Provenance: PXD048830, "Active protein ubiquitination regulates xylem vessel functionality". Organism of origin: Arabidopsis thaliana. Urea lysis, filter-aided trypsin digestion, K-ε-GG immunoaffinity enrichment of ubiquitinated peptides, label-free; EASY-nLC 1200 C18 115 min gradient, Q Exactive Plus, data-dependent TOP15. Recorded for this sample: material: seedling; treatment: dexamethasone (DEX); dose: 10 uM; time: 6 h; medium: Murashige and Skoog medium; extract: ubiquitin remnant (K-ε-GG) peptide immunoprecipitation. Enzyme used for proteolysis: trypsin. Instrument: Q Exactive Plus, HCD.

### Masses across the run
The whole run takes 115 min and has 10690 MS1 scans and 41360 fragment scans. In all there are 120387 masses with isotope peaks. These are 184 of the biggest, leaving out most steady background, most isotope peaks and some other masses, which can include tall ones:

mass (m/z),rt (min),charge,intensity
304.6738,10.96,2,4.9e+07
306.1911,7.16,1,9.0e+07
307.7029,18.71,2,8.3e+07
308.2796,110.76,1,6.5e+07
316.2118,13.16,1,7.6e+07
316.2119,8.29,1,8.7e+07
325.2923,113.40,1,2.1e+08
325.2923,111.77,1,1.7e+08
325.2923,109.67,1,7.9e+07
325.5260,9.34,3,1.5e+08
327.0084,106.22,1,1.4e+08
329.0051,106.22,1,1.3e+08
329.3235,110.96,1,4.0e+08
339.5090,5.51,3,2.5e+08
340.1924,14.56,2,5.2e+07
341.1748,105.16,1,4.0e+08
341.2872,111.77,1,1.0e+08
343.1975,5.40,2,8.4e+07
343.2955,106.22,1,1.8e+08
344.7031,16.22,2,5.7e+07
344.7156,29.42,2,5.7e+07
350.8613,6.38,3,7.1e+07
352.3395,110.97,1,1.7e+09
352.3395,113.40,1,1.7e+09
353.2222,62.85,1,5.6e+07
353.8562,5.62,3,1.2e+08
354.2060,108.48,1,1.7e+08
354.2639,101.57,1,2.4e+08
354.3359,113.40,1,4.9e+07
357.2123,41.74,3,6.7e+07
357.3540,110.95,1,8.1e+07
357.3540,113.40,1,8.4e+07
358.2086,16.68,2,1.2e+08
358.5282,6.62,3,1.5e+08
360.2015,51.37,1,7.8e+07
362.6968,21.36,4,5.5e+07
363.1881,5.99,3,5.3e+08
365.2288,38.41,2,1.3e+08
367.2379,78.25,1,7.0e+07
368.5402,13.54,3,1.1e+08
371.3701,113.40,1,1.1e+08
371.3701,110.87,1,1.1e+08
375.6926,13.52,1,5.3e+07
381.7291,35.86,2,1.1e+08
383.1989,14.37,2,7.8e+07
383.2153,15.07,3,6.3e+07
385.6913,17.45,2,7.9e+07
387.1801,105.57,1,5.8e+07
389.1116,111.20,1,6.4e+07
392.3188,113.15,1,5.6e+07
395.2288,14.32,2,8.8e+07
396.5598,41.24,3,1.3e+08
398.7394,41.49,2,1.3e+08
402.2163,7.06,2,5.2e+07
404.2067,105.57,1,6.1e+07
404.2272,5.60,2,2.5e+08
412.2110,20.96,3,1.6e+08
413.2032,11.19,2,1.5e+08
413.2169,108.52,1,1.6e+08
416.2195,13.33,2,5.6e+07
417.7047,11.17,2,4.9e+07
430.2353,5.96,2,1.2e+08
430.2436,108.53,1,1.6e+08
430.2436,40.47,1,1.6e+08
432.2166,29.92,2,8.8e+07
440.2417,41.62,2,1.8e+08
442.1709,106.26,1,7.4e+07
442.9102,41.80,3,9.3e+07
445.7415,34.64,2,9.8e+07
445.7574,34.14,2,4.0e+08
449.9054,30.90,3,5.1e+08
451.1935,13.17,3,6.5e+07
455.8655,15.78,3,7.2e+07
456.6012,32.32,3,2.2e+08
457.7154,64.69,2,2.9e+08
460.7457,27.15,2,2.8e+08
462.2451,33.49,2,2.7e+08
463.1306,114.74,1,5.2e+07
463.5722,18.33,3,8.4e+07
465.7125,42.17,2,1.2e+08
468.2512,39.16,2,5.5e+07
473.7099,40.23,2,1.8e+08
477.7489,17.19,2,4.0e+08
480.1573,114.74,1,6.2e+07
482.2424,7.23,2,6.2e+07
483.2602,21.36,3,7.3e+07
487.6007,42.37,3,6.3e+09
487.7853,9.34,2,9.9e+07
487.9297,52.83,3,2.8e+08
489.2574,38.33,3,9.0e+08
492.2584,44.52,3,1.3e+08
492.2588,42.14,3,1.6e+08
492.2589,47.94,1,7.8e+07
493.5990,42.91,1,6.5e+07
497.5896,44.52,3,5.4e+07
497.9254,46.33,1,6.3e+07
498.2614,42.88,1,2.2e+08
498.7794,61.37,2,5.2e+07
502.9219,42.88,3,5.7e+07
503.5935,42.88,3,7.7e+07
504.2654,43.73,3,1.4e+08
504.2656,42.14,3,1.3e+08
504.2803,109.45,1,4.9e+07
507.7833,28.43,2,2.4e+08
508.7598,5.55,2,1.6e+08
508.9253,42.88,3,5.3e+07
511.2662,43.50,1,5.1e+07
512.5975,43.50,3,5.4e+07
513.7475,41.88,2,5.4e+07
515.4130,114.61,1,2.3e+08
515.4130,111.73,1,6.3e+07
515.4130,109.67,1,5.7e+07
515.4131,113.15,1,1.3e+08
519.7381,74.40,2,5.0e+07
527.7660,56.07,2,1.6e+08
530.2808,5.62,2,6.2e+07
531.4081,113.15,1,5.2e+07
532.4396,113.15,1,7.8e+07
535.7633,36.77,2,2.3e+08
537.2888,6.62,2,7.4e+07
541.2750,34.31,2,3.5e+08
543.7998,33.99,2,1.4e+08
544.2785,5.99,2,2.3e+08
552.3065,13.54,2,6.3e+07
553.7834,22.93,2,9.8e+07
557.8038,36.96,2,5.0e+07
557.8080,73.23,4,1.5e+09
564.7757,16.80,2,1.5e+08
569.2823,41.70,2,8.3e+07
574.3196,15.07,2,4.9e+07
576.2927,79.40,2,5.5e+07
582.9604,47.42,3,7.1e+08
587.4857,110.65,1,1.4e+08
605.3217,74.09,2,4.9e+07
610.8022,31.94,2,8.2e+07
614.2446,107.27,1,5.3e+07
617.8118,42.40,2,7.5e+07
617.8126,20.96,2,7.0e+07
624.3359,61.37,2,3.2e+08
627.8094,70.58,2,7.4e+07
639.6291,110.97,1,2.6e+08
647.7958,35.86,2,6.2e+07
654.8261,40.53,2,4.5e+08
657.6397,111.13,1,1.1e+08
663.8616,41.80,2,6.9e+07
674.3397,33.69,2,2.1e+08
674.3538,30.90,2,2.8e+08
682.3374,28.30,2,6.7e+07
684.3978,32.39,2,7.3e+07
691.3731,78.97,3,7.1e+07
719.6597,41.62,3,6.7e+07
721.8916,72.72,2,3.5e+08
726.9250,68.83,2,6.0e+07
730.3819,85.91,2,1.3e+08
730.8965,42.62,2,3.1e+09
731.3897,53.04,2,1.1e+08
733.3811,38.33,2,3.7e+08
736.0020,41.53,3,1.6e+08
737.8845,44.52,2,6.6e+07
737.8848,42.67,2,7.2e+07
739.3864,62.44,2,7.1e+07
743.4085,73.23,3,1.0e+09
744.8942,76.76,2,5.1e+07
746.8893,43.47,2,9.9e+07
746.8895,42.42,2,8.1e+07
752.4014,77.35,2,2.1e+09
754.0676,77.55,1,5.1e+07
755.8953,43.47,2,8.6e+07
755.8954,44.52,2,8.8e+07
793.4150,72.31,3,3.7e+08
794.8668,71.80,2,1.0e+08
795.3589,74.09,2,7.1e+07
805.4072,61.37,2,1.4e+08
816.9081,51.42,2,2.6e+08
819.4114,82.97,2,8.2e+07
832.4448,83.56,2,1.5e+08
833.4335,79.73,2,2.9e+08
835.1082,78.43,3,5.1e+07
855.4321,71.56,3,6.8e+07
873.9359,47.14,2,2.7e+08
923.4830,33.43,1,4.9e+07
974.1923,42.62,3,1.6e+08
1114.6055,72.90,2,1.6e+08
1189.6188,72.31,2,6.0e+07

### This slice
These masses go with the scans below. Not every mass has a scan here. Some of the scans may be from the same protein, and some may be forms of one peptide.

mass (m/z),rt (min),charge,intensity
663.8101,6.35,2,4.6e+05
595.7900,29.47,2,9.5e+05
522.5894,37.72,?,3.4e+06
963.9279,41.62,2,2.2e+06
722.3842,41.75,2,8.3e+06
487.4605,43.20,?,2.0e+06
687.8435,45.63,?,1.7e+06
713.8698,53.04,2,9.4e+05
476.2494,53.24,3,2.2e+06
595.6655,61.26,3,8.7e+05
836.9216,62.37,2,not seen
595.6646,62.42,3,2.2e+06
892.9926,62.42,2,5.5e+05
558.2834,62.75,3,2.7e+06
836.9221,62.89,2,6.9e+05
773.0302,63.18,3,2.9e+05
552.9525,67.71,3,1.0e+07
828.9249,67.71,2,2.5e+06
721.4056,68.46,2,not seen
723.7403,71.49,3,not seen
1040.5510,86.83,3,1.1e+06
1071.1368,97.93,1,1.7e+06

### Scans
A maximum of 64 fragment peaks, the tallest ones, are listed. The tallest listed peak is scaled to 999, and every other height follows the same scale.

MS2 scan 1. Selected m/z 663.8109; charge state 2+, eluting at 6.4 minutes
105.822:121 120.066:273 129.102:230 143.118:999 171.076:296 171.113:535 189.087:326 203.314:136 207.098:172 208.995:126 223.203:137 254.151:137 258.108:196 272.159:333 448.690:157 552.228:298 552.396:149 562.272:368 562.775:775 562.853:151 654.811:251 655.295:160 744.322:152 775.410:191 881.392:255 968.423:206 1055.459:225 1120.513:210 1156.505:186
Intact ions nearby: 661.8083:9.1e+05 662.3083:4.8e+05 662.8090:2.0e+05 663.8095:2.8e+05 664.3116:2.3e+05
Ranking:
1. GITSSSK(+114.04)GGGSSST, firm
Protein: Protein C2-DOMAIN ABA-RELATED 10 (CAR10, Q9ZVF1)
Peak identities: 143.118: a2 | 171.113: b2 | 272.159: b3 | 189.087: y2-H2O | 552.228: y7 | 120.066: y1 | 881.392: y9 | 654.811: precursor-H2O(2+) | 1055.459: y11 | 1120.513: b12 | 968.423: y10 | 775.410: b7 | 1156.505: y12 | 207.098: y2 | 655.295: precursor-NH3(2+) | 254.151: b3-H2O

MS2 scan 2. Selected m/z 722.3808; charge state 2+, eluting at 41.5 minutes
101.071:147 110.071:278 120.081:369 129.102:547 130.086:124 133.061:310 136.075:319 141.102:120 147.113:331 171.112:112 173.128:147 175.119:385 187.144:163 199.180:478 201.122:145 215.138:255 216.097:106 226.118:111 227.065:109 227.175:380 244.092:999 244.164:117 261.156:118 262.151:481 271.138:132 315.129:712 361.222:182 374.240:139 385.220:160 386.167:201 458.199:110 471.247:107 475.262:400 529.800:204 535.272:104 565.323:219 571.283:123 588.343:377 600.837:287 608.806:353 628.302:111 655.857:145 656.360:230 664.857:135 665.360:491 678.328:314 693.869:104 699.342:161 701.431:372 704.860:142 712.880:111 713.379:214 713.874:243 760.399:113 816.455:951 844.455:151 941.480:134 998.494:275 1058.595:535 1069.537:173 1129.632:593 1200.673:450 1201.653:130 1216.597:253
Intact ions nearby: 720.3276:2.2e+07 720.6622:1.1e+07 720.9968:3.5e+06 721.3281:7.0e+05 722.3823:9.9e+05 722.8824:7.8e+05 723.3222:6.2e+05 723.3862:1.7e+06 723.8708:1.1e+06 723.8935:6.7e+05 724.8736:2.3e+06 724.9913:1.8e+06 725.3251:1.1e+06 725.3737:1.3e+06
Ranking:
1. DQAAK(+114.04)DLLNVSR, firm
Protein: V-type proton ATPase subunit E1 (VHA-E1, Q39258)
Peak identities: 244.092: b2 | 816.455: y7 | 315.129: b3 | 1129.632: y9 | 1058.595: y8 | 262.151: y2 | 199.180: int. LL-CO | 1200.673: y10 | 475.262: y4 | 175.119: y1 | 227.175: int. LL | 588.343: y5 | 701.431: y6 | 600.837: y10(2+) | 713.874: precursor-NH3(2+) | 656.360: y11-NH3(2+) | 565.323: y9(2+) | 713.379: precursor-H2O(2+) | 529.800: y8(2+) | 386.167: b4 | 361.222: y3 | 385.220: int. AAK(+114.04) | 101.071: Imm-Q | 655.857: y11-H2O(2+) | 271.138: int. QAA | 628.302: b5 | 227.065: b2-NH3 | 216.097: a2

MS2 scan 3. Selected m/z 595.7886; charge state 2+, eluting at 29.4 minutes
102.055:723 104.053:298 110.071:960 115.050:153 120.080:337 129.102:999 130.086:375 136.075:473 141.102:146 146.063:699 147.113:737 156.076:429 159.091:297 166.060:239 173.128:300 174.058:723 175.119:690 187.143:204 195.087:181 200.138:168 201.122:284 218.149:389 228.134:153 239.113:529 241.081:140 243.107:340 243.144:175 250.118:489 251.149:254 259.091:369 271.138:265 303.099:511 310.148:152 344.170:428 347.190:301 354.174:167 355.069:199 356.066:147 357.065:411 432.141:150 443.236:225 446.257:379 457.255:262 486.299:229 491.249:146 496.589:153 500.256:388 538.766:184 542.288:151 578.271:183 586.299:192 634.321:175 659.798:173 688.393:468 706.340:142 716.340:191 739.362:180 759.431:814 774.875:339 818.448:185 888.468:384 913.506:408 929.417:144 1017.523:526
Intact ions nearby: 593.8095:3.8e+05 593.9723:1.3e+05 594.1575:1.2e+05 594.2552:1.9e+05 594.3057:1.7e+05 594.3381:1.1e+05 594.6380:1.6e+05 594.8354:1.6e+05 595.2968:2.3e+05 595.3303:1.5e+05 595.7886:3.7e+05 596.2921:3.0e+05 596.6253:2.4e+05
Ranking:
1. (+42.01)-MEEAK(+114.04)VEAK, firm
Protein: Guanosine deaminase (GSDA, Q94BU8)
Peak identities: 129.102: y1-H2O | 759.431: y6 | 147.113: y1 | 102.055: Imm-E | 174.058: b1 | 146.063: a1 | 1017.523: y8 | 303.099: b2 | 688.393: y5 | 218.149: y2 | 500.256: y8-H2O(2+) | 888.468: y7 | 446.257: y4 | 130.086: y1-NH3 | 347.190: y3 | 104.053: Imm-M | 201.122: y2-NH3 | 200.138: y2-H2O | 542.288: int. EAK(+114.04)V | 432.141: b3

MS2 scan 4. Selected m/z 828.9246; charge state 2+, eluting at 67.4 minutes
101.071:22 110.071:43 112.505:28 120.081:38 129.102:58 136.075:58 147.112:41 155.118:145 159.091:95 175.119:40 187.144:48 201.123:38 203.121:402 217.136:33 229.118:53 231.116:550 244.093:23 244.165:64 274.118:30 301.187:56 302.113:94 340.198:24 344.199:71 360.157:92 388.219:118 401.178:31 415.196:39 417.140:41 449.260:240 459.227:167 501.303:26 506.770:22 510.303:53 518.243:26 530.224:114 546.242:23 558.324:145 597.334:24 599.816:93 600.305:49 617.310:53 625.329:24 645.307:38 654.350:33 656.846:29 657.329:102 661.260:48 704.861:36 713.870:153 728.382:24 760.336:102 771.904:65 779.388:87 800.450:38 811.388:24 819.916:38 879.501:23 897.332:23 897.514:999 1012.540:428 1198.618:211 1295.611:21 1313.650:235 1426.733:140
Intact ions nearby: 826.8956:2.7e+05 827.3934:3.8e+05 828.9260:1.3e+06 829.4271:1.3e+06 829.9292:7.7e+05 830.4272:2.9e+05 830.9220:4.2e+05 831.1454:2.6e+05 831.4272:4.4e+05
Ranking:
1. VMLDWDPK(+114.04)GISGPK, firm
Protein: Small ribosomal subunit protein uS3y (RPS3B, Q9M339)
Peak identities: 897.514: y8 | 231.116: b2 | 1012.540: y9 | 203.121: a2 | 449.260: y8(2+) | 1313.650: y11 | 1198.618: y10 | 459.227: b4 | 713.870: y12(2+) | 558.324: y6 | 1426.733: y12 | 388.219: y4 | 530.224: int. LDWD | 657.329: y11(2+) | 760.336: b6 | 159.091: Imm-W | 302.113: int. DW | 599.816: y10(2+) | 360.157: int. MLD | 779.388: y13(2+) | 344.199: b3 | 244.165: y2 | 129.102: y1-H2O | 301.187: y3 | 617.310: a5 | 510.303: int. PK(+114.04)GI | 229.118: int. LD | 147.112: y1 | 417.140: int. DWD | 415.196: int. LDW | 645.307: b5 | 201.123: int. IS | 819.916: precursor-H2O(2+) | 704.861: y12-H2O(2+) | 274.118: int. DW-CO | 501.303: y5 | 340.198: int. PK(+114.04) | 597.334: int. PK(+114.04)GIS | 879.501: y8-H2O | 506.770: y9(2+)

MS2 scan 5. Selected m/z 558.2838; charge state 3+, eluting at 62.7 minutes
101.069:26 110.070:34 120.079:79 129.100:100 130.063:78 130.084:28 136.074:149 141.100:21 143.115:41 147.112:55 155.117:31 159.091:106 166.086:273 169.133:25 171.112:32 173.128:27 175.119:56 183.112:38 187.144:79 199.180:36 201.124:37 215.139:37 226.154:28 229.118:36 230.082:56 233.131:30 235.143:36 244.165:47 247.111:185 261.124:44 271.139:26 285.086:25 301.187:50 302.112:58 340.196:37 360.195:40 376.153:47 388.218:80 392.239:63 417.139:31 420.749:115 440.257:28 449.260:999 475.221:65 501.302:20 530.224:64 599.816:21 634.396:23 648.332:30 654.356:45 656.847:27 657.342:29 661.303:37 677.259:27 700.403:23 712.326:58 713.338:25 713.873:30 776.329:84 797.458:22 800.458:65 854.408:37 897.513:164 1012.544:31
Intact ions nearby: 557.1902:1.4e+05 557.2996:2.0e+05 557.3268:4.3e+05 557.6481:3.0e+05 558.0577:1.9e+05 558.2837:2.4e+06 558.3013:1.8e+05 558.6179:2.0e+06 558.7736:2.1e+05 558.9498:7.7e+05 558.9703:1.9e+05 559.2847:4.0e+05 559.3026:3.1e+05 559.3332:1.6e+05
Relative to scan 4, the neutral mass is about 15.99 Da heavier. The peaks in common include that scan's y3, y4, y5, y8, y8(2+), y9, y10(2+) and y12(2+). Moved by the same mass: that scan's b2 to 247.111, b3 to 360.195, b4 to 475.221, b5 to 661.303, b6 to 776.329.
Ranking:
1. VM(+15.99)LDWDPK(+114.04)GISGPK, firm
Protein: Small ribosomal subunit protein uS3y (RPS3B, Q9M339)
Peak identities: 449.260: y8(2+) | 247.111: b2 | 897.513: y8 | 159.091: Imm-W | 776.329: b6 | 388.218: y4 | 800.458: y7 | 475.221: b4 | 530.224: int. LDWD | 302.112: int. DW | 712.326: b6-CH4SO | 147.112: y1 | 301.187: y3 | 244.165: y2 | 376.153: int. M(+15.99)LD | 654.356: int. PK(+114.04)GISG | 261.124: int. M(+15.99)L | 360.195: b3 | 183.112: b2-CH4SO | 661.303: b5 | 340.196: int. PK(+114.04) | 201.124: int. IS | 229.118: int. LD | 171.112: int. GI | 417.139: int. DWD | 1012.544: y9 | 713.873: y12(2+) | 233.131: int. M(+15.99)L-CO | 226.154: y2-H2O | 440.257: y8-H2O(2+) | 130.084: y1-NH3 | 173.128: int. IS-CO | 599.816: y10(2+) | 501.302: y5

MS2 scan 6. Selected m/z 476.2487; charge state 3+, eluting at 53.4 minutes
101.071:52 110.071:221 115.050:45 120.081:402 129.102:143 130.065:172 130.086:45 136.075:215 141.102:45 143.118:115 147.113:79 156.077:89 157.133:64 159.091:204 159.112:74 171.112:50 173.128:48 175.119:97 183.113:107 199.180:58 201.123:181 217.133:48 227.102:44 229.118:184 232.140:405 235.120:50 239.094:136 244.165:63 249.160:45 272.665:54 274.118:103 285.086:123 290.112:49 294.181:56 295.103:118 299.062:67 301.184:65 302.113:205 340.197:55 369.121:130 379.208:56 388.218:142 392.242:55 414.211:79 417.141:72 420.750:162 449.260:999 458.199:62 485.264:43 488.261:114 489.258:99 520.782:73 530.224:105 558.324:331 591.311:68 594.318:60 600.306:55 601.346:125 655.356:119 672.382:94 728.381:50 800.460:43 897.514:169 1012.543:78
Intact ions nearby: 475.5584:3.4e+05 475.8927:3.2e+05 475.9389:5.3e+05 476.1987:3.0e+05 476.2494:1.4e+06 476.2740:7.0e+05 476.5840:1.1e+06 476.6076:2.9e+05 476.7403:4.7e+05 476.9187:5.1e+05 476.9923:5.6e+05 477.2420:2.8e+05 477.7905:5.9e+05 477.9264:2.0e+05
Relative to scan 4, the neutral mass is about 230.11 Da lighter. Shared peaks include that scan's y1, y2, y3, y4, y6, y8, y8(2+) and y9. Shifted by that mass: that scan's b4 to 229.118 (b2 here), b6 to 530.224 (b4 here).
Ranking:
1. LDWDPK(+114.04)GISGPK, firm
Protein: Small ribosomal subunit protein uS3y (RPS3B, Q9M339)
Peak identities: 449.260: y8(2+) | 558.324: y6 | 159.091: Imm-W | 229.118: b2 | 201.123: a2 | 897.514: y8 | 129.102: y1-H2O | 388.218: y4 | 530.224: b4 | 147.113: y1 | 1012.543: y9 | 417.141: int. DWD | 301.184: y3 | 244.165: y2 | 130.086: y1-NH3 | 800.460: y7

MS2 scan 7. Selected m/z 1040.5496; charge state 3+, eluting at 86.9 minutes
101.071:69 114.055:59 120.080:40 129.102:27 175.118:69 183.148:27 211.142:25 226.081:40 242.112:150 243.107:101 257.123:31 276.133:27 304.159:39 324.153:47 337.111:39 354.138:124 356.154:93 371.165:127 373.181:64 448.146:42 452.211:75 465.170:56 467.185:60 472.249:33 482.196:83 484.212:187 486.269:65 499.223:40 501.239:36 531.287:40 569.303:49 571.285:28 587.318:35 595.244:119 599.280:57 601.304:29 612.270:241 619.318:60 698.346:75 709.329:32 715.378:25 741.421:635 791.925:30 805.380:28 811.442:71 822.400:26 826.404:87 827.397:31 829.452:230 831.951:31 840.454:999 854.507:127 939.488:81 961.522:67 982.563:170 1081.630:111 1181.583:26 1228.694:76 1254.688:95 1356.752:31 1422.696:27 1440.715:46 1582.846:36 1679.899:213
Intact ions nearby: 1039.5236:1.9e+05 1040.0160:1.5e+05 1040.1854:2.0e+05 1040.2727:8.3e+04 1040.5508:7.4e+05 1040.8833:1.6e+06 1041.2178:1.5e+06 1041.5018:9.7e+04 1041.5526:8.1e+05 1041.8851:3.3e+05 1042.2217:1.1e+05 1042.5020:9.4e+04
Ranking:
1. (+42.01)-AQNQQPIFQTK(+114.04)PPEQFVQIPINIER, firm
Protein: Purine permease 14 (PUP14, Q9FXH5)
Peak identities: 840.454: y14(2+) | 741.421: y6 | 612.270: b5 | 829.452: int. PIFQTK(+114.04) | 1679.899: y14 | 484.212: b4 | 982.563: y8 | 242.112: b2 | 371.165: int. QNQ | 854.507: y7 | 595.244: b5-NH3 | 1081.630: y9 | 243.107: int. QN | 1254.688: y20(2+) | 356.154: b3 | 1228.694: y10 | 698.346: int. PPEQFV | 452.211: int. PPEQ | 175.118: y1 | 101.071: Imm-Q | 961.522: y15(2+) | 486.269: int. QPIF | 619.318: int. FQTK(+114.04) | 467.185: b4-NH3 | 114.055: b1 | 599.280: int. PPEQF | 569.303: int. QTK(+114.04)P | 324.153: int. PPE | 1440.715: b11 | 531.287: y4 | 499.223: int. QNQQ | 120.080: Imm-F | 304.159: y2 | 1582.846: y13 | 587.318: int. PIFQT | 472.249: int. QTK(+114.04) | 709.329: b6 | 1356.752: y11 | 257.123: int. QQ | 791.925: y13(2+) | 805.380: b7-NH3 | 183.148: int. PI-CO | 1422.696: b11-H2O | 276.133: int. FQ | 822.400: b7 | 1181.583: b19-NH3(2+) | 211.142: int. PI

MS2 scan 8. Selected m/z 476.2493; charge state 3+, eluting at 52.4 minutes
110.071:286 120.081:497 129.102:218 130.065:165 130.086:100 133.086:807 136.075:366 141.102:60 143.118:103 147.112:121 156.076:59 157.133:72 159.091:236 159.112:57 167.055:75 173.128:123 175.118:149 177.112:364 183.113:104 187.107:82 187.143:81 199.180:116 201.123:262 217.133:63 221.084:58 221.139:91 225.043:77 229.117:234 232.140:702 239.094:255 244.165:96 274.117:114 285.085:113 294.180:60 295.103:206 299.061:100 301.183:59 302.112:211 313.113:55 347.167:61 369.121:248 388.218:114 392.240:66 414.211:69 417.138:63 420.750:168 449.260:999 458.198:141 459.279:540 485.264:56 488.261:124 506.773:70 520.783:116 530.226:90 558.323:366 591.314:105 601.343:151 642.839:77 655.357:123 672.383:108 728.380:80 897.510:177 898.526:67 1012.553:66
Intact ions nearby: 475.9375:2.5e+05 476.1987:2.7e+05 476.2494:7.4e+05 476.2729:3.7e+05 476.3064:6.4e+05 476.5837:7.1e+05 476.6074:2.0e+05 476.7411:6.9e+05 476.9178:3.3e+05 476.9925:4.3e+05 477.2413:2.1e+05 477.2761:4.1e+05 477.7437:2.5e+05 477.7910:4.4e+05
The same precursor as scan 6. The peaks in common include that scan's b4, y1, y2, y3, y4, y6, y8 and y8(2+).
Ranking:
1. LDWDPK(+114.04)GISGPK, firm
Protein: Small ribosomal subunit protein uS3y (RPS3B, Q9M339)
Peak identities: 449.260: y8(2+) | 558.323: y6 | 201.123: a2 | 159.091: Imm-W | 229.117: b2 | 129.102: y1-H2O | 897.510: y8 | 147.112: y1 | 388.218: y4 | 130.086: y1-NH3 | 244.165: y2 | 530.226: b4 | 506.773: y9(2+) | 417.138: int. DWD | 301.183: y3

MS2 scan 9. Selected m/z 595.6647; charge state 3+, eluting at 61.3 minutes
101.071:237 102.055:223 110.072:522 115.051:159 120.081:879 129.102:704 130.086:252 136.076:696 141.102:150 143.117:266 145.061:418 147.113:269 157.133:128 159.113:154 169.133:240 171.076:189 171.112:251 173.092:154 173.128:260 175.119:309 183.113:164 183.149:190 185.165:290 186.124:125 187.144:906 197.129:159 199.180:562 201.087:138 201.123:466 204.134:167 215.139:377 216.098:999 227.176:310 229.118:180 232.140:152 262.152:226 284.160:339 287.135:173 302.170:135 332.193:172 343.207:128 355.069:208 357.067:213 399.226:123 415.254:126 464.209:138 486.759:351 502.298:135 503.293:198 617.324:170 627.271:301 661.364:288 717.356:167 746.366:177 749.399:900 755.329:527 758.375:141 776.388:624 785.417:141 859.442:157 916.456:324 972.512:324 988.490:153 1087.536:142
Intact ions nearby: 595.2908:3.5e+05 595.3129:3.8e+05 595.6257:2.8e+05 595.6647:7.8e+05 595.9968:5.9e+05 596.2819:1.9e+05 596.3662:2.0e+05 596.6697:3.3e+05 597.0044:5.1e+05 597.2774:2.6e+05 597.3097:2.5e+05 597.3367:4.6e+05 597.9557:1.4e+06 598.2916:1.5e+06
Ranking:
1. ISTLIGIDPVDGTGK(+114.04)GK, firm
Protein: Chlorophyllase-2 (CLH2, Q9M7I7)
Peak identities: 216.098: int. GTG | 129.102: y1-H2O | 776.388: y7 | 201.123: b2 | 486.759: y9(2+) | 284.160: b3-H2O | 972.512: y9 | 661.364: y6 | 147.113: y1 | 173.128: a2 | 130.086: y1-NH3 | 503.293: y4 | 204.134: y2 | 183.113: b2-H2O | 1087.536: y10 | 758.375: y7-H2O | 302.170: b3 | 415.254: b4 | 186.124: y2-H2O | 399.226: int. IGID

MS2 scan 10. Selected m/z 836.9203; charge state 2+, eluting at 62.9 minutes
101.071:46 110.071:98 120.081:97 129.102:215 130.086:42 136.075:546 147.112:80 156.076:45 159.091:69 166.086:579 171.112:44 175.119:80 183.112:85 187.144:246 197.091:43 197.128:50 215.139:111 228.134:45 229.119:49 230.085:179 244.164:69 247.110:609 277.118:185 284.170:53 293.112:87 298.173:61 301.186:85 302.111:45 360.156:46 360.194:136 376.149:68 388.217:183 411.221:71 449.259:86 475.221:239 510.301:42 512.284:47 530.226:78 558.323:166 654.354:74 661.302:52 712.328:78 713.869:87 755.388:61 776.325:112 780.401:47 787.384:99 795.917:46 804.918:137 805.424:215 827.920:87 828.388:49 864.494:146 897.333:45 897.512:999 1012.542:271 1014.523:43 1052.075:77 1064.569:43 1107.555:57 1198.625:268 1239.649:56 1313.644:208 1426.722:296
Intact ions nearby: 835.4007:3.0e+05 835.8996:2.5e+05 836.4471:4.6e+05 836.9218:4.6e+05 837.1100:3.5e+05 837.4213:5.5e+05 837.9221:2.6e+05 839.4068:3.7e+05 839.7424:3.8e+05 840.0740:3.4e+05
Same neutral mass as scan 5, in a different charge state and at about the same time. The peaks in common include scan 5's y1, y2, y3, y4, y8, y8(2+), y9 and y12(2+).
Ranking:
1. VM(+15.99)LDWDPK(+114.04)GISGPK, firm
Protein: Small ribosomal subunit protein uS3y (RPS3B, Q9M339)
Peak identities: 897.512: y8 | 247.110: b2 | 1426.722: y12 | 1012.542: y9 | 1198.625: y10 | 475.221: b4 | 129.102: y1-H2O | 805.424: precursor-CH4SO(2+) isotope | 1313.644: y11 | 388.217: y4 | 558.323: y6 | 804.918: precursor-CH4SO(2+) | 360.194: b3 | 776.325: b6 | 787.384: y13(2+) | 827.920: precursor-H2O(2+) | 713.869: y12(2+) | 449.259: y8(2+) | 183.112: b2-CH4SO | 301.186: y3 | 147.112: y1 | 530.226: int. LDWD | 712.328: b6-CH4SO | 654.354: int. PK(+114.04)GISG | 411.221: b4-CH4SO | 159.091: Imm-W | 244.164: y2 | 755.388: y13-CH4SO(2+) | 661.302: b5 | 229.119: int. LD | 302.111: int. DW | 171.112: int. GI | 510.301: int. PK(+114.04)GI | 130.086: y1-NH3

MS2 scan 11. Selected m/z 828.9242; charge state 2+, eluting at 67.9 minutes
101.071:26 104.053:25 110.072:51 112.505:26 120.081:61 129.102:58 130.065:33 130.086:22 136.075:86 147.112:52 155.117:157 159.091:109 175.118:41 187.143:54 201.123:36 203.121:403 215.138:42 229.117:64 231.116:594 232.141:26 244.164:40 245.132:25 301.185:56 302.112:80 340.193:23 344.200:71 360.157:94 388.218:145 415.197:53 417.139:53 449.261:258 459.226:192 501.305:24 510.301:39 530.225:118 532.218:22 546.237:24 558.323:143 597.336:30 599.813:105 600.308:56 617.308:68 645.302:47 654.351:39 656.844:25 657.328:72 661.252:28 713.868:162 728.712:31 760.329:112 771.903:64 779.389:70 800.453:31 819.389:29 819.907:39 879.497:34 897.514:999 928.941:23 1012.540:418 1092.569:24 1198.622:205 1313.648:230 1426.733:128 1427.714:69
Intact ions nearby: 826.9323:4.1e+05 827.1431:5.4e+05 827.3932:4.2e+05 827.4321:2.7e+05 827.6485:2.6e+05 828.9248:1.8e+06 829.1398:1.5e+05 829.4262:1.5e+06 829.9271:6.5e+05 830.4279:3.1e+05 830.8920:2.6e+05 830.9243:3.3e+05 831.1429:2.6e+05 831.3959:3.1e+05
The same precursor as scan 4. Shared peaks include that scan's y9, y10, y10(2+), y11, y11(2+), y12, y12(2+) and y13(2+).
Ranking:
1. VMLDWDPK(+114.04)GISGPK, firm
Protein: Small ribosomal subunit protein uS3y (RPS3B, Q9M339)
Peak identities: 897.514: y8 | 231.116: b2 | 1012.540: y9 | 203.121: a2 | 449.261: y8(2+) | 1313.648: y11 | 1198.622: y10 | 459.226: b4 | 713.868: y12(2+) | 388.218: y4 | 558.323: y6 | 1426.733: y12 | 530.225: int. LDWD | 760.329: b6 | 159.091: Imm-W | 599.813: y10(2+) | 360.157: int. MLD | 302.112: int. DW | 657.328: y11(2+) | 344.200: b3 | 779.389: y13(2+) | 617.308: a5 | 229.117: int. LD | 129.102: y1-H2O | 301.185: y3 | 415.197: int. LDW | 417.139: int. DWD | 147.112: y1 | 645.302: b5 | 244.164: y2 | 510.301: int. PK(+114.04)GI | 201.123: int. IS | 879.497: y8-H2O | 800.453: y7 | 597.336: int. PK(+114.04)GIS | 245.132: int. ML | 104.053: Imm-M | 501.305: y5 | 546.237: int. MLDW | 130.086: y1-NH3

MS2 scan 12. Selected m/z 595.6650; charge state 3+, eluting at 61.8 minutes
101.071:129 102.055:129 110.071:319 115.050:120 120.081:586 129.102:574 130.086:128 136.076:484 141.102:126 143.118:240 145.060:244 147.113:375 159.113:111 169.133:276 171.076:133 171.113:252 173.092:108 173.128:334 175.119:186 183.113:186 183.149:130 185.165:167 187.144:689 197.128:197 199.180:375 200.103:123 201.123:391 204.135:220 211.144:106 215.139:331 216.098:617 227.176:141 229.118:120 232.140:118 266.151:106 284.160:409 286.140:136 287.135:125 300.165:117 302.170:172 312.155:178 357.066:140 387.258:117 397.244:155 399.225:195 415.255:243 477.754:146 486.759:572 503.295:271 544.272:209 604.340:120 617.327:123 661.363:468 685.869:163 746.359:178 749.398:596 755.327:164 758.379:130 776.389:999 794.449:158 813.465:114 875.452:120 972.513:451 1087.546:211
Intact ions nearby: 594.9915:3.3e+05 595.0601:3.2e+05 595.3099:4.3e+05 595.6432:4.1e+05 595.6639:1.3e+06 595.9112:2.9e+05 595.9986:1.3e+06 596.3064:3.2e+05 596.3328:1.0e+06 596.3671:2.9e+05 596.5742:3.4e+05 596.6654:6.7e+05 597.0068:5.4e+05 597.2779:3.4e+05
Same precursor as scan 9. Recurring here: that scan's y1, y2, y4, y6, y7, y9, y9(2+) and y10.
Ranking:
1. ISTLIGIDPVDGTGK(+114.04)GK, firm
Protein: Chlorophyllase-2 (CLH2, Q9M7I7)
Peak identities: 776.389: y7 | 187.144: int. TL-CO | 216.098: int. GTG | 129.102: y1-H2O | 486.759: y9(2+) | 661.363: y6 | 972.513: y9 | 284.160: b3-H2O | 201.123: b2 | 199.180: int. LI-CO | 147.113: y1 | 173.128: a2 | 215.139: int. TL | 169.133: int. PV-CO | 503.295: y4 | 171.113: int. IG | 415.255: b4 | 143.118: int. IG-CO | 204.135: y2 | 1087.546: y10 | 544.272: y10(2+) | 197.128: int. PV | 399.225: int. IGID | 183.113: b2-H2O | 312.155: int. DPV | 302.170: b3 | 685.869: y13(2+) | 397.244: b4-H2O | 477.754: y9-H2O(2+) | 227.176: int. LI | 286.140: int. GID | 758.379: y7-H2O | 130.086: y1-NH3 | 604.340: y5 | 875.452: y8 | 229.118: int. ID | 300.165: int. GK(+114.04) | 387.258: a4 | 813.465: b8

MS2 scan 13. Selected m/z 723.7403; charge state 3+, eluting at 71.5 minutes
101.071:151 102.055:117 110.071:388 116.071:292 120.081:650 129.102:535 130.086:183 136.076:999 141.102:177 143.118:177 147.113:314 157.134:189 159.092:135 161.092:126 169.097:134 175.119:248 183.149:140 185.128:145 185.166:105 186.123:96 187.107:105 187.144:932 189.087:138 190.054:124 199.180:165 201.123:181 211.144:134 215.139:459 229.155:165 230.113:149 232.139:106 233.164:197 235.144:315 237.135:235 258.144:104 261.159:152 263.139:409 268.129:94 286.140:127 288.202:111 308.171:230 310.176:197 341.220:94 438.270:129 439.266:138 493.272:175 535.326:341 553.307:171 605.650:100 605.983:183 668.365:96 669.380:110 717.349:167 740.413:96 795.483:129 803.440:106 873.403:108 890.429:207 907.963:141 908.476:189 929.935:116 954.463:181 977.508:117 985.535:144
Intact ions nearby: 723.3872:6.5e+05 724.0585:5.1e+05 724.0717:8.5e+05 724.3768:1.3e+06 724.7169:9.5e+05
Ranking:
1. VHAPEVAVDTK(+114.04)IFLPPPPK, good
Protein: V-type proton ATPase subunit E1 (VHA-E1, Q39258)
Peak identities: 120.081: Imm-F | 129.102: y1-H2O | 110.071: Imm-H | 535.326: y5 | 147.113: y1 | 237.135: b2 | 308.171: b3 | 130.086: y1-NH3 | 795.483: y7 | 438.270: y4 | 286.140: int. AVD | 102.055: Imm-E | 803.440: b8 | 341.220: y3

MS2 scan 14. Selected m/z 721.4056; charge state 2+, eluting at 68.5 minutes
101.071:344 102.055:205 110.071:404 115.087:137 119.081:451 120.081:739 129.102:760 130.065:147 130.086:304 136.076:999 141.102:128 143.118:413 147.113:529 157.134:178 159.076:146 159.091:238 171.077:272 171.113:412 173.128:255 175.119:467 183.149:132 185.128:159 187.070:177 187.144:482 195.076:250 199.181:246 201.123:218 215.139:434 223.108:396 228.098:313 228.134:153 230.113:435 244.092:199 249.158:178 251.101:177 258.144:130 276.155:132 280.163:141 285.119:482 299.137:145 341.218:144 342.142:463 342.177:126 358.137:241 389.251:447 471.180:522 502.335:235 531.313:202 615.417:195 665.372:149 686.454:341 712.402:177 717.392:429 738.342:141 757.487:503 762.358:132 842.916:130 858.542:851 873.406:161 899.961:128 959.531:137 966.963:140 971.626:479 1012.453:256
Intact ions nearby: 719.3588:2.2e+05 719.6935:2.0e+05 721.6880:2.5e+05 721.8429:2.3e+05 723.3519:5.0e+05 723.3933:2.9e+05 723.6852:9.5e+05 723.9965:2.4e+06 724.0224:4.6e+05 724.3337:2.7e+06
Ranking:
1. (+42.01)-AGGGGELTAALLK(+114.04)K, firm
Protein: Protein DETOXIFICATION 21 (DTX21, Q8W488)
Peak identities: 858.542: y7 | 129.102: y1-H2O | 147.113: y1 | 471.180: b6 | 757.487: y6 | 285.119: b4 | 971.626: y8 | 342.142: b5 | 389.251: y2 | 686.454: y5 | 228.098: b3 | 130.086: y1-NH3 | 171.077: b2 | 502.335: y3 | 102.055: Imm-E | 244.092: int. GGE | 615.417: y4 | 712.402: precursor-H2O(2+) | 738.342: b9-H2O

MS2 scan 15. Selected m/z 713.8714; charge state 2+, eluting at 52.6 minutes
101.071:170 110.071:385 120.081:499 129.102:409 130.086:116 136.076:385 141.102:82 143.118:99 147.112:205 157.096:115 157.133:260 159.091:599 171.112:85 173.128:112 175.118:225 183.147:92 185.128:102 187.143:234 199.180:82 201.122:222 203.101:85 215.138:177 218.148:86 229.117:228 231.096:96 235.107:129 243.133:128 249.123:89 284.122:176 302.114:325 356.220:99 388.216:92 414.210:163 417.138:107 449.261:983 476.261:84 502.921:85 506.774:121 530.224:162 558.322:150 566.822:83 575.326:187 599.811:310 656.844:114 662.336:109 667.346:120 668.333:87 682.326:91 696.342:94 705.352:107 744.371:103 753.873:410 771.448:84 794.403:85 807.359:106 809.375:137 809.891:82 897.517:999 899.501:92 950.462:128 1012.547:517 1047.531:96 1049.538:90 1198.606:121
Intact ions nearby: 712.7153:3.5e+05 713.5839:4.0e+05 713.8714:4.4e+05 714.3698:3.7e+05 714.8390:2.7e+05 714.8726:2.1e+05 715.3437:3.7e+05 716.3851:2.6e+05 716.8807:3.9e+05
Same neutral mass as scan 8, in a different charge state and at about the same time. Recurring here: that scan's b2, b4, y1, y4, y6, y8, y8(2+) and y9(2+).
Ranking:
1. LDWDPK(+114.04)GISGPK, firm
Protein: Small ribosomal subunit protein uS3y (RPS3B, Q9M339)
Peak identities: 897.517: y8 | 449.261: y8(2+) | 159.091: Imm-W | 1012.547: y9 | 129.102: y1-H2O | 599.811: y10(2+) | 229.117: b2 | 201.122: a2 | 147.112: y1 | 530.224: b4 | 558.322: y6 | 1198.606: y10 | 506.774: y9(2+) | 130.086: y1-NH3 | 705.352: precursor-NH3(2+) | 417.138: int. DWD | 388.216: y4

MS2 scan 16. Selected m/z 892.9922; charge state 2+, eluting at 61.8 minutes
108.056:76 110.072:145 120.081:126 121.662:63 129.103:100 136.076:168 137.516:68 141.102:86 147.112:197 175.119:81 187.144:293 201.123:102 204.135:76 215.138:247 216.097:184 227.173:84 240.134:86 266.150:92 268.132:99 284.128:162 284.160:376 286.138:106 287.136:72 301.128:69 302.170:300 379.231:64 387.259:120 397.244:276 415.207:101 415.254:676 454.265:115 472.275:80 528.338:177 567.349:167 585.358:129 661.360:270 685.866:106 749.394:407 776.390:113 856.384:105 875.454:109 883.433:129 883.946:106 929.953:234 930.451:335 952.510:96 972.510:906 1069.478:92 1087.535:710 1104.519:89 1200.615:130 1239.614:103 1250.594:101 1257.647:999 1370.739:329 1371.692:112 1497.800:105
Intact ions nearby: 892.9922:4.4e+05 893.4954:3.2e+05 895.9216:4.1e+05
The same neutral mass as scan 9, at another charge. Shared peaks include scan 9's b3, b4, y1, y2, y6, y7, y9 and y10.
Ranking:
1. ISTLIGIDPVDGTGK(+114.04)GK, firm
Protein: Chlorophyllase-2 (CLH2, Q9M7I7)
Peak identities: 1257.647: y12 | 972.510: y9 | 1087.535: y10 | 415.254: b4 | 284.160: b3-H2O | 302.170: b3 | 187.144: int. TL-CO | 397.244: b4-H2O | 661.360: y6 | 215.138: int. TL | 147.112: y1 | 216.097: int. GTG | 528.338: b5 | 567.349: b6-H2O | 1200.615: y11 | 585.358: b6 | 387.259: a4 | 776.390: y7 | 875.454: y8 | 286.138: int. GID | 685.866: y13(2+) | 201.123: b2 | 129.103: y1-H2O | 227.173: int. LI | 204.135: y2

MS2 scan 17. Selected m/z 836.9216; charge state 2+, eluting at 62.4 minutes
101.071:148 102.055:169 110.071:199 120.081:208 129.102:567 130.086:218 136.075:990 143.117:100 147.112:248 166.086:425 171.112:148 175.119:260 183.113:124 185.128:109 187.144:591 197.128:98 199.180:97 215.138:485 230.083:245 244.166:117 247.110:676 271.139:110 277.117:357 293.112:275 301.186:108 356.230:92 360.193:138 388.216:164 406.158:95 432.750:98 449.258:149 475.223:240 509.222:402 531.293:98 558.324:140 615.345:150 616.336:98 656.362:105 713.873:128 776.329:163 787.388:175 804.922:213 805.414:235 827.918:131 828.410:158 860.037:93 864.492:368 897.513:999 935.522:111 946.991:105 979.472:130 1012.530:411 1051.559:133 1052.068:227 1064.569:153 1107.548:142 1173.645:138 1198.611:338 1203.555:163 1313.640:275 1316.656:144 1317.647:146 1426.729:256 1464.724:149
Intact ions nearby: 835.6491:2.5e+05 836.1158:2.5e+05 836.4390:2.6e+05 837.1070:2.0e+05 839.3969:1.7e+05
Same neutral mass as scan 5, in a different charge state and at about the same time. The peaks in common include scan 5's y1, y2, y3, y4, y8, y8(2+), y9 and y12(2+).
Ranking:
1. VM(+15.99)LDWDPK(+114.04)GISGPK, firm
Protein: Small ribosomal subunit protein uS3y (RPS3B, Q9M339)
Peak identities: 897.513: y8 | 247.110: b2 | 129.102: y1-H2O | 1012.530: y9 | 1198.611: y10 | 1313.640: y11 | 1426.729: y12 | 147.112: y1 | 475.223: b4 | 130.086: y1-NH3 | 804.922: precursor-CH4SO(2+) | 787.388: y13(2+) | 388.216: y4 | 776.329: b6 | 828.410: precursor-NH3(2+) | 449.258: y8(2+) | 558.324: y6 | 360.193: b3 | 827.918: precursor-H2O(2+) | 713.873: y12(2+) | 183.113: b2-CH4SO | 244.166: y2 | 301.186: y3

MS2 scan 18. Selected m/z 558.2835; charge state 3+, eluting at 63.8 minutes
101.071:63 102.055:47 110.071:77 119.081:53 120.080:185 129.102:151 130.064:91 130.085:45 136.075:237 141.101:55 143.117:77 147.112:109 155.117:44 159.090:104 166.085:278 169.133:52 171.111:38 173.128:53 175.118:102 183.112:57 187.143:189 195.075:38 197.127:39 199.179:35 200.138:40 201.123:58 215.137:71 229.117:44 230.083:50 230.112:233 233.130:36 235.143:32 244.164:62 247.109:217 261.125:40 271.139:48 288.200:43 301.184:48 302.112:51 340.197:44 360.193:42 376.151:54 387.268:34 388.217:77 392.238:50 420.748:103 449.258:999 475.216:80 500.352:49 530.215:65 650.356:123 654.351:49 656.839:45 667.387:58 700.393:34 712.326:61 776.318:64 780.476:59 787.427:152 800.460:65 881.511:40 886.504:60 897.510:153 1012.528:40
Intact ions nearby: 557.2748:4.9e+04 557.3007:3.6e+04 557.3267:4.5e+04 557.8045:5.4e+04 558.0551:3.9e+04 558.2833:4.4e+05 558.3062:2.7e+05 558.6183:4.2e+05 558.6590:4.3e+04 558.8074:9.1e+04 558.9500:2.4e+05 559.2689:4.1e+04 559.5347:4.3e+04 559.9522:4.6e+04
Same neutral mass as scan 17, in a different charge state. The peaks in common include that scan's b6, y1, y2, y3, y4, y8, y8(2+) and y9.
Ranking:
1. VM(+15.99)LDWDPK(+114.04)GISGPK, firm
Protein: Small ribosomal subunit protein uS3y (RPS3B, Q9M339)
Peak identities: 449.258: y8(2+) | 247.109: b2 | 897.510: y8 | 129.102: y1-H2O | 147.112: y1 | 159.090: Imm-W | 475.216: b4 | 388.217: y4 | 800.460: y7 | 776.318: b6 | 244.164: y2 | 712.326: b6-CH4SO | 183.112: b2-CH4SO | 376.151: int. M(+15.99)LD | 654.351: int. PK(+114.04)GISG | 301.184: y3 | 130.085: y1-NH3 | 360.193: b3 | 1012.528: y9

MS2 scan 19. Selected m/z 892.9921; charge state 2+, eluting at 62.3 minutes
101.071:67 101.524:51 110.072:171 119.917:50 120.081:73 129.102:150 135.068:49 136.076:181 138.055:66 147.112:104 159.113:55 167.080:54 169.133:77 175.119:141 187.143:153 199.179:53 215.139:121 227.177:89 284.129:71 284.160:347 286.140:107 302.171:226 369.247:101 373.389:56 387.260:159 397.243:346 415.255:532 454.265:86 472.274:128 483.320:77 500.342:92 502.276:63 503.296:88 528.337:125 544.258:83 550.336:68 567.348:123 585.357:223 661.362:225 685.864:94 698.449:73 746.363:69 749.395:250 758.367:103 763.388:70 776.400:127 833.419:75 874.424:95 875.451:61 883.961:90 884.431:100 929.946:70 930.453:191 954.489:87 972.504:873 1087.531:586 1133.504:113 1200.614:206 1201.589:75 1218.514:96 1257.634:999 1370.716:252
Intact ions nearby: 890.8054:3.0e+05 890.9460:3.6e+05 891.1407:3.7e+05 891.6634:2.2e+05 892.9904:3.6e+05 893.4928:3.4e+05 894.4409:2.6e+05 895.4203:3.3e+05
The same precursor as scan 16. Shared peaks include that scan's y6, y7, y8, y9, y10, y11, y12 and y13(2+).
Ranking:
1. ISTLIGIDPVDGTGK(+114.04)GK, firm
Protein: Chlorophyllase-2 (CLH2, Q9M7I7)
Peak identities: 1257.634: y12 | 972.504: y9 | 1087.531: y10 | 415.255: b4 | 284.160: b3-H2O | 397.243: b4-H2O | 1370.716: y13 | 302.171: b3 | 661.362: y6 | 585.357: b6 | 1200.614: y11 | 387.260: a4 | 187.143: int. TL-CO | 129.102: y1-H2O | 776.400: y7 | 528.337: b5 | 567.348: b6-H2O | 215.139: int. TL | 286.140: int. GID | 147.112: y1 | 758.367: y7-H2O | 685.864: y13(2+) | 500.342: a5 | 227.177: int. LI | 503.296: y4 | 954.489: y9-H2O | 698.449: b7 | 875.451: y8 | 199.179: int. LI-CO

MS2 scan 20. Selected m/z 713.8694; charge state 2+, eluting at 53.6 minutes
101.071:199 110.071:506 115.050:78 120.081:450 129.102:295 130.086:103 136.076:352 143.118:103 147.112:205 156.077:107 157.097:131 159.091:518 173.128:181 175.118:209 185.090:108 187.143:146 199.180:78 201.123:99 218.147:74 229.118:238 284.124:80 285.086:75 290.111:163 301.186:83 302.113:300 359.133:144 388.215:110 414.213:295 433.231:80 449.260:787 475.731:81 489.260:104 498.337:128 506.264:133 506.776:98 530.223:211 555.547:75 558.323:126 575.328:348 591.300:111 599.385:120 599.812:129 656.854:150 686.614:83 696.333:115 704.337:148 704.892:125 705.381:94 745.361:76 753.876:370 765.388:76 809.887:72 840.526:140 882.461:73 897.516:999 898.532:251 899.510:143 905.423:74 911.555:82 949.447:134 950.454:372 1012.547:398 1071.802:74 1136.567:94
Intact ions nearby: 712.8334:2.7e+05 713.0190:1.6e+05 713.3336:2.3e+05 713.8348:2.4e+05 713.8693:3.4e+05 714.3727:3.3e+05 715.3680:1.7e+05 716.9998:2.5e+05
The same neutral mass as scan 6, at another charge and at about the same time. The peaks in common include that scan's b4, y1, y3, y4, y6, y8, y8(2+) and y9.
Ranking:
1. LDWDPK(+114.04)GISGPK, firm
Protein: Small ribosomal subunit protein uS3y (RPS3B, Q9M339)
Peak identities: 897.516: y8 | 449.260: y8(2+) | 159.091: Imm-W | 1012.547: y9 | 129.102: y1-H2O | 229.118: b2 | 530.223: b4 | 147.112: y1 | 599.812: y10(2+) | 558.323: y6 | 591.300: y10-NH3(2+) | 388.215: y4 | 130.086: y1-NH3 | 201.123: a2 | 506.776: y9(2+) | 301.186: y3

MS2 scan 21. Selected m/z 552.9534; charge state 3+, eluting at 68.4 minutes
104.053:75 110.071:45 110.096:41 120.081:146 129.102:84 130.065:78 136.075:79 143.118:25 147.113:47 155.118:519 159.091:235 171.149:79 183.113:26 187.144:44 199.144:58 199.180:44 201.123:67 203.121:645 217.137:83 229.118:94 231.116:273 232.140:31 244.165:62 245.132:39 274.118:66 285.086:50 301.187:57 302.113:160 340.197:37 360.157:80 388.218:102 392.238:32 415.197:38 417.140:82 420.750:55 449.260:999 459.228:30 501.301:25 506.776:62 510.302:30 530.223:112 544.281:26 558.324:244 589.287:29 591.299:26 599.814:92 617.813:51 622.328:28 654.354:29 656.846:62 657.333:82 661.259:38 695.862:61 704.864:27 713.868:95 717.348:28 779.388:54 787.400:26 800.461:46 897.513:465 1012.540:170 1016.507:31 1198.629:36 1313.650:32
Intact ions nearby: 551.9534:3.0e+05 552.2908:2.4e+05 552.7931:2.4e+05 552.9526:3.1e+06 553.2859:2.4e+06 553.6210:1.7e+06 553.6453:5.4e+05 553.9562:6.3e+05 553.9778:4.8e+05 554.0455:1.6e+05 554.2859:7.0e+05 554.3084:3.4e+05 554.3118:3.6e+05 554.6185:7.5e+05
The same neutral mass as scan 4, at another charge. Shared peaks include scan 4's y9, y9(2+), y10, y10(2+), y11, y11(2+), y12(2+) and y13(2+).
Ranking:
1. VMLDWDPK(+114.04)GISGPK, firm
Protein: Small ribosomal subunit protein uS3y (RPS3B, Q9M339)
Peak identities: 449.260: y8(2+) | 203.121: a2 | 897.513: y8 | 231.116: b2 | 558.324: y6 | 159.091: Imm-W | 1012.540: y9 | 302.113: int. DW | 530.223: int. LDWD | 388.218: y4 | 713.868: y12(2+) | 229.118: int. LD | 599.814: y10(2+) | 129.102: y1-H2O | 217.137: int. ML-CO | 657.333: y11(2+) | 417.140: int. DWD | 360.157: int. MLD | 104.053: Imm-M | 201.123: int. IS | 274.118: int. DW-CO | 506.776: y9(2+) | 244.165: y2 | 301.187: y3 | 779.388: y13(2+) | 147.113: y1 | 800.461: y7 | 245.132: int. ML | 415.197: int. LDW | 340.197: int. PK(+114.04) | 1198.629: y10 | 1313.650: y11 | 459.228: b4 | 510.302: int. PK(+114.04)GI | 654.354: int. PK(+114.04)GISG | 704.864: y12-H2O(2+) | 183.113: int. IS-H2O | 591.299: y10-NH3(2+) | 501.301: y5

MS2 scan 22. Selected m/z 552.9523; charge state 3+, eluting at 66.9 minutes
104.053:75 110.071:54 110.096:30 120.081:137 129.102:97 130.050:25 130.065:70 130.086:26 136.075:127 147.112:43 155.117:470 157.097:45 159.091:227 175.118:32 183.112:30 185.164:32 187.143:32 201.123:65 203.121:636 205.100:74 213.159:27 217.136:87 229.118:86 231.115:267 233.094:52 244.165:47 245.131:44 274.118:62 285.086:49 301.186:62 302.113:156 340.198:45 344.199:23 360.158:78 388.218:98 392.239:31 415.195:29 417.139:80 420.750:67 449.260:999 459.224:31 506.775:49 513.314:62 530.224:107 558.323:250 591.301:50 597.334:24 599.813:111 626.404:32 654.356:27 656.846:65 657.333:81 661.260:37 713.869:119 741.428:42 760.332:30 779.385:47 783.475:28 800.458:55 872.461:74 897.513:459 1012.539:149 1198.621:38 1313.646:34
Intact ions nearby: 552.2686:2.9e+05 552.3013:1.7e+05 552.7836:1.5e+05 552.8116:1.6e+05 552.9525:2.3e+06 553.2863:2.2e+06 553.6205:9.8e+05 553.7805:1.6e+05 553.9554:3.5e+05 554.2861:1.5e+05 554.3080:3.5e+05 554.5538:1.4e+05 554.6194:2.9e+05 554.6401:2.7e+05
The same neutral mass as scan 4, in a different charge state and at about the same time. Recurring here: that scan's y8(2+), y9, y9(2+), y10, y10(2+), y11, y12(2+) and y13(2+).
Ranking:
1. VMLDWDPK(+114.04)GISGPK, firm
Protein: Small ribosomal subunit protein uS3y (RPS3B, Q9M339)
Peak identities: 449.260: y8(2+) | 203.121: a2 | 897.513: y8 | 231.115: b2 | 558.323: y6 | 159.091: Imm-W | 302.113: int. DW | 1012.539: y9 | 713.869: y12(2+) | 599.813: y10(2+) | 530.224: int. LDWD | 388.218: y4 | 129.102: y1-H2O | 217.136: int. ML-CO | 229.118: int. LD | 417.139: int. DWD | 360.158: int. MLD | 104.053: Imm-M | 201.123: int. IS | 274.118: int. DW-CO | 301.186: y3 | 800.458: y7 | 591.301: y10-NH3(2+) | 506.775: y9(2+) | 244.165: y2 | 779.385: y13(2+) | 340.198: int. PK(+114.04) | 245.131: int. ML | 147.112: y1 | 1198.621: y10 | 1313.646: y11 | 459.224: b4 | 760.332: b6 | 183.112: int. IS-H2O | 415.195: int. LDW | 654.356: int. PK(+114.04)GISG | 130.086: y1-NH3 | 597.334: int. PK(+114.04)GIS | 344.199: b3

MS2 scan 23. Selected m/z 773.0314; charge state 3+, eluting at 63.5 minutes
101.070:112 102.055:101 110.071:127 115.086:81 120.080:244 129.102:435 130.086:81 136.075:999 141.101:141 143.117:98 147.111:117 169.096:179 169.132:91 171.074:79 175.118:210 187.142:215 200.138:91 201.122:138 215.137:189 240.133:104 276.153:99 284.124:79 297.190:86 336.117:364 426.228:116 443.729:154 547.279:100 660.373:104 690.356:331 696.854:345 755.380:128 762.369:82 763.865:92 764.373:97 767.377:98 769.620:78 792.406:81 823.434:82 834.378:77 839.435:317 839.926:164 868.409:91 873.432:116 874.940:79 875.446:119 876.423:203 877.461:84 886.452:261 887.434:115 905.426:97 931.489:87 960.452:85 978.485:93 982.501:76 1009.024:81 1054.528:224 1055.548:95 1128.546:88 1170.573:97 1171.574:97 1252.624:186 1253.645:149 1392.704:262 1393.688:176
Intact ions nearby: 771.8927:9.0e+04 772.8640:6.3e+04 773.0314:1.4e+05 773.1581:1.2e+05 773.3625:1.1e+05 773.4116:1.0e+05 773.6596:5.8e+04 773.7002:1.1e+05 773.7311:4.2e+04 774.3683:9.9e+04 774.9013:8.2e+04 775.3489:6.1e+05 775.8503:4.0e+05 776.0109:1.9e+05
Ranking:
1. DGYMVSSGQPTK(+114.04)EYIDSAVR, good
Protein: Small ribosomal subunit protein uS3y (RPS3B, Q9M339)
Peak identities: 136.075: Imm-Y | 336.117: b3 | 696.854: y11(2+) | 1392.704: y11 | 175.118: y1 | 876.423: y15(2+) | 101.070: Imm-Q | 102.055: Imm-E | 547.279: y5 | 823.434: y7

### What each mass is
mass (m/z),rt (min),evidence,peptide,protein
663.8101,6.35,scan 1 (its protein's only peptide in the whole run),GITSSSK(+114.04)GGGSSST,CAR10 (rests on one peptide)
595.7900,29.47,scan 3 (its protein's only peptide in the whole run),(+42.01)-MEEAK(+114.04)VEAK,GSDA (rests on one peptide)
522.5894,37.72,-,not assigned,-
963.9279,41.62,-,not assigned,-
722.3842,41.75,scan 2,DQAAK(+114.04)DLLNVSR,VHA-E1
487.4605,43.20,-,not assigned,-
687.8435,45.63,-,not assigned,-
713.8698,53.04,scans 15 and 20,LDWDPK(+114.04)GISGPK,RPS3B
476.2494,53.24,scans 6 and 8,LDWDPK(+114.04)GISGPK,RPS3B
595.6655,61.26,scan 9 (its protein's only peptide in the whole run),ISTLIGIDPVDGTGK(+114.04)GK,CLH2 (rests on one peptide)
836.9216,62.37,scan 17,VM(+15.99)LDWDPK(+114.04)GISGPK,RPS3B
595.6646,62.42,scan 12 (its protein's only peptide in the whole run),ISTLIGIDPVDGTGK(+114.04)GK,CLH2 (rests on one peptide)
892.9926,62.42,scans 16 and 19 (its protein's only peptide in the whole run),ISTLIGIDPVDGTGK(+114.04)GK,CLH2 (rests on one peptide)
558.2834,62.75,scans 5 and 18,VM(+15.99)LDWDPK(+114.04)GISGPK,RPS3B
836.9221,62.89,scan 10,VM(+15.99)LDWDPK(+114.04)GISGPK,RPS3B
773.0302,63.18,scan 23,DGYMVSSGQPTK(+114.04)EYIDSAVR,RPS3B
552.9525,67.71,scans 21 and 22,VMLDWDPK(+114.04)GISGPK,RPS3B
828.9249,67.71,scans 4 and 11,VMLDWDPK(+114.04)GISGPK,RPS3B
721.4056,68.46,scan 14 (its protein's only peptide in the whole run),(+42.01)-AGGGGELTAALLK(+114.04)K,DTX21 (rests on one peptide)
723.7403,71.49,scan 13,VHAPEVAVDTK(+114.04)IFLPPPPK,VHA-E1
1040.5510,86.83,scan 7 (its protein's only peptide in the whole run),(+42.01)-AQNQQPIFQTK(+114.04)PPEQFVQIPINIER,PUP14 (rests on one peptide)
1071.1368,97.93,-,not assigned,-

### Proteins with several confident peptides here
- Scans 2 and 13: 2 peptides of V-type proton ATPase subunit E1 (VHA-E1, Q39258). These scans cover residues 94-105 and 159-177 of its 230 residues.
- Scans 4, 5, 6, 8, 10, 11, 15, 17, 18, 20, 21, 22 and 23: 3 peptides of Small ribosomal subunit protein uS3y (RPS3B, Q9M339). These scans cover residues 154-173 and 188-201 of its 249 residues.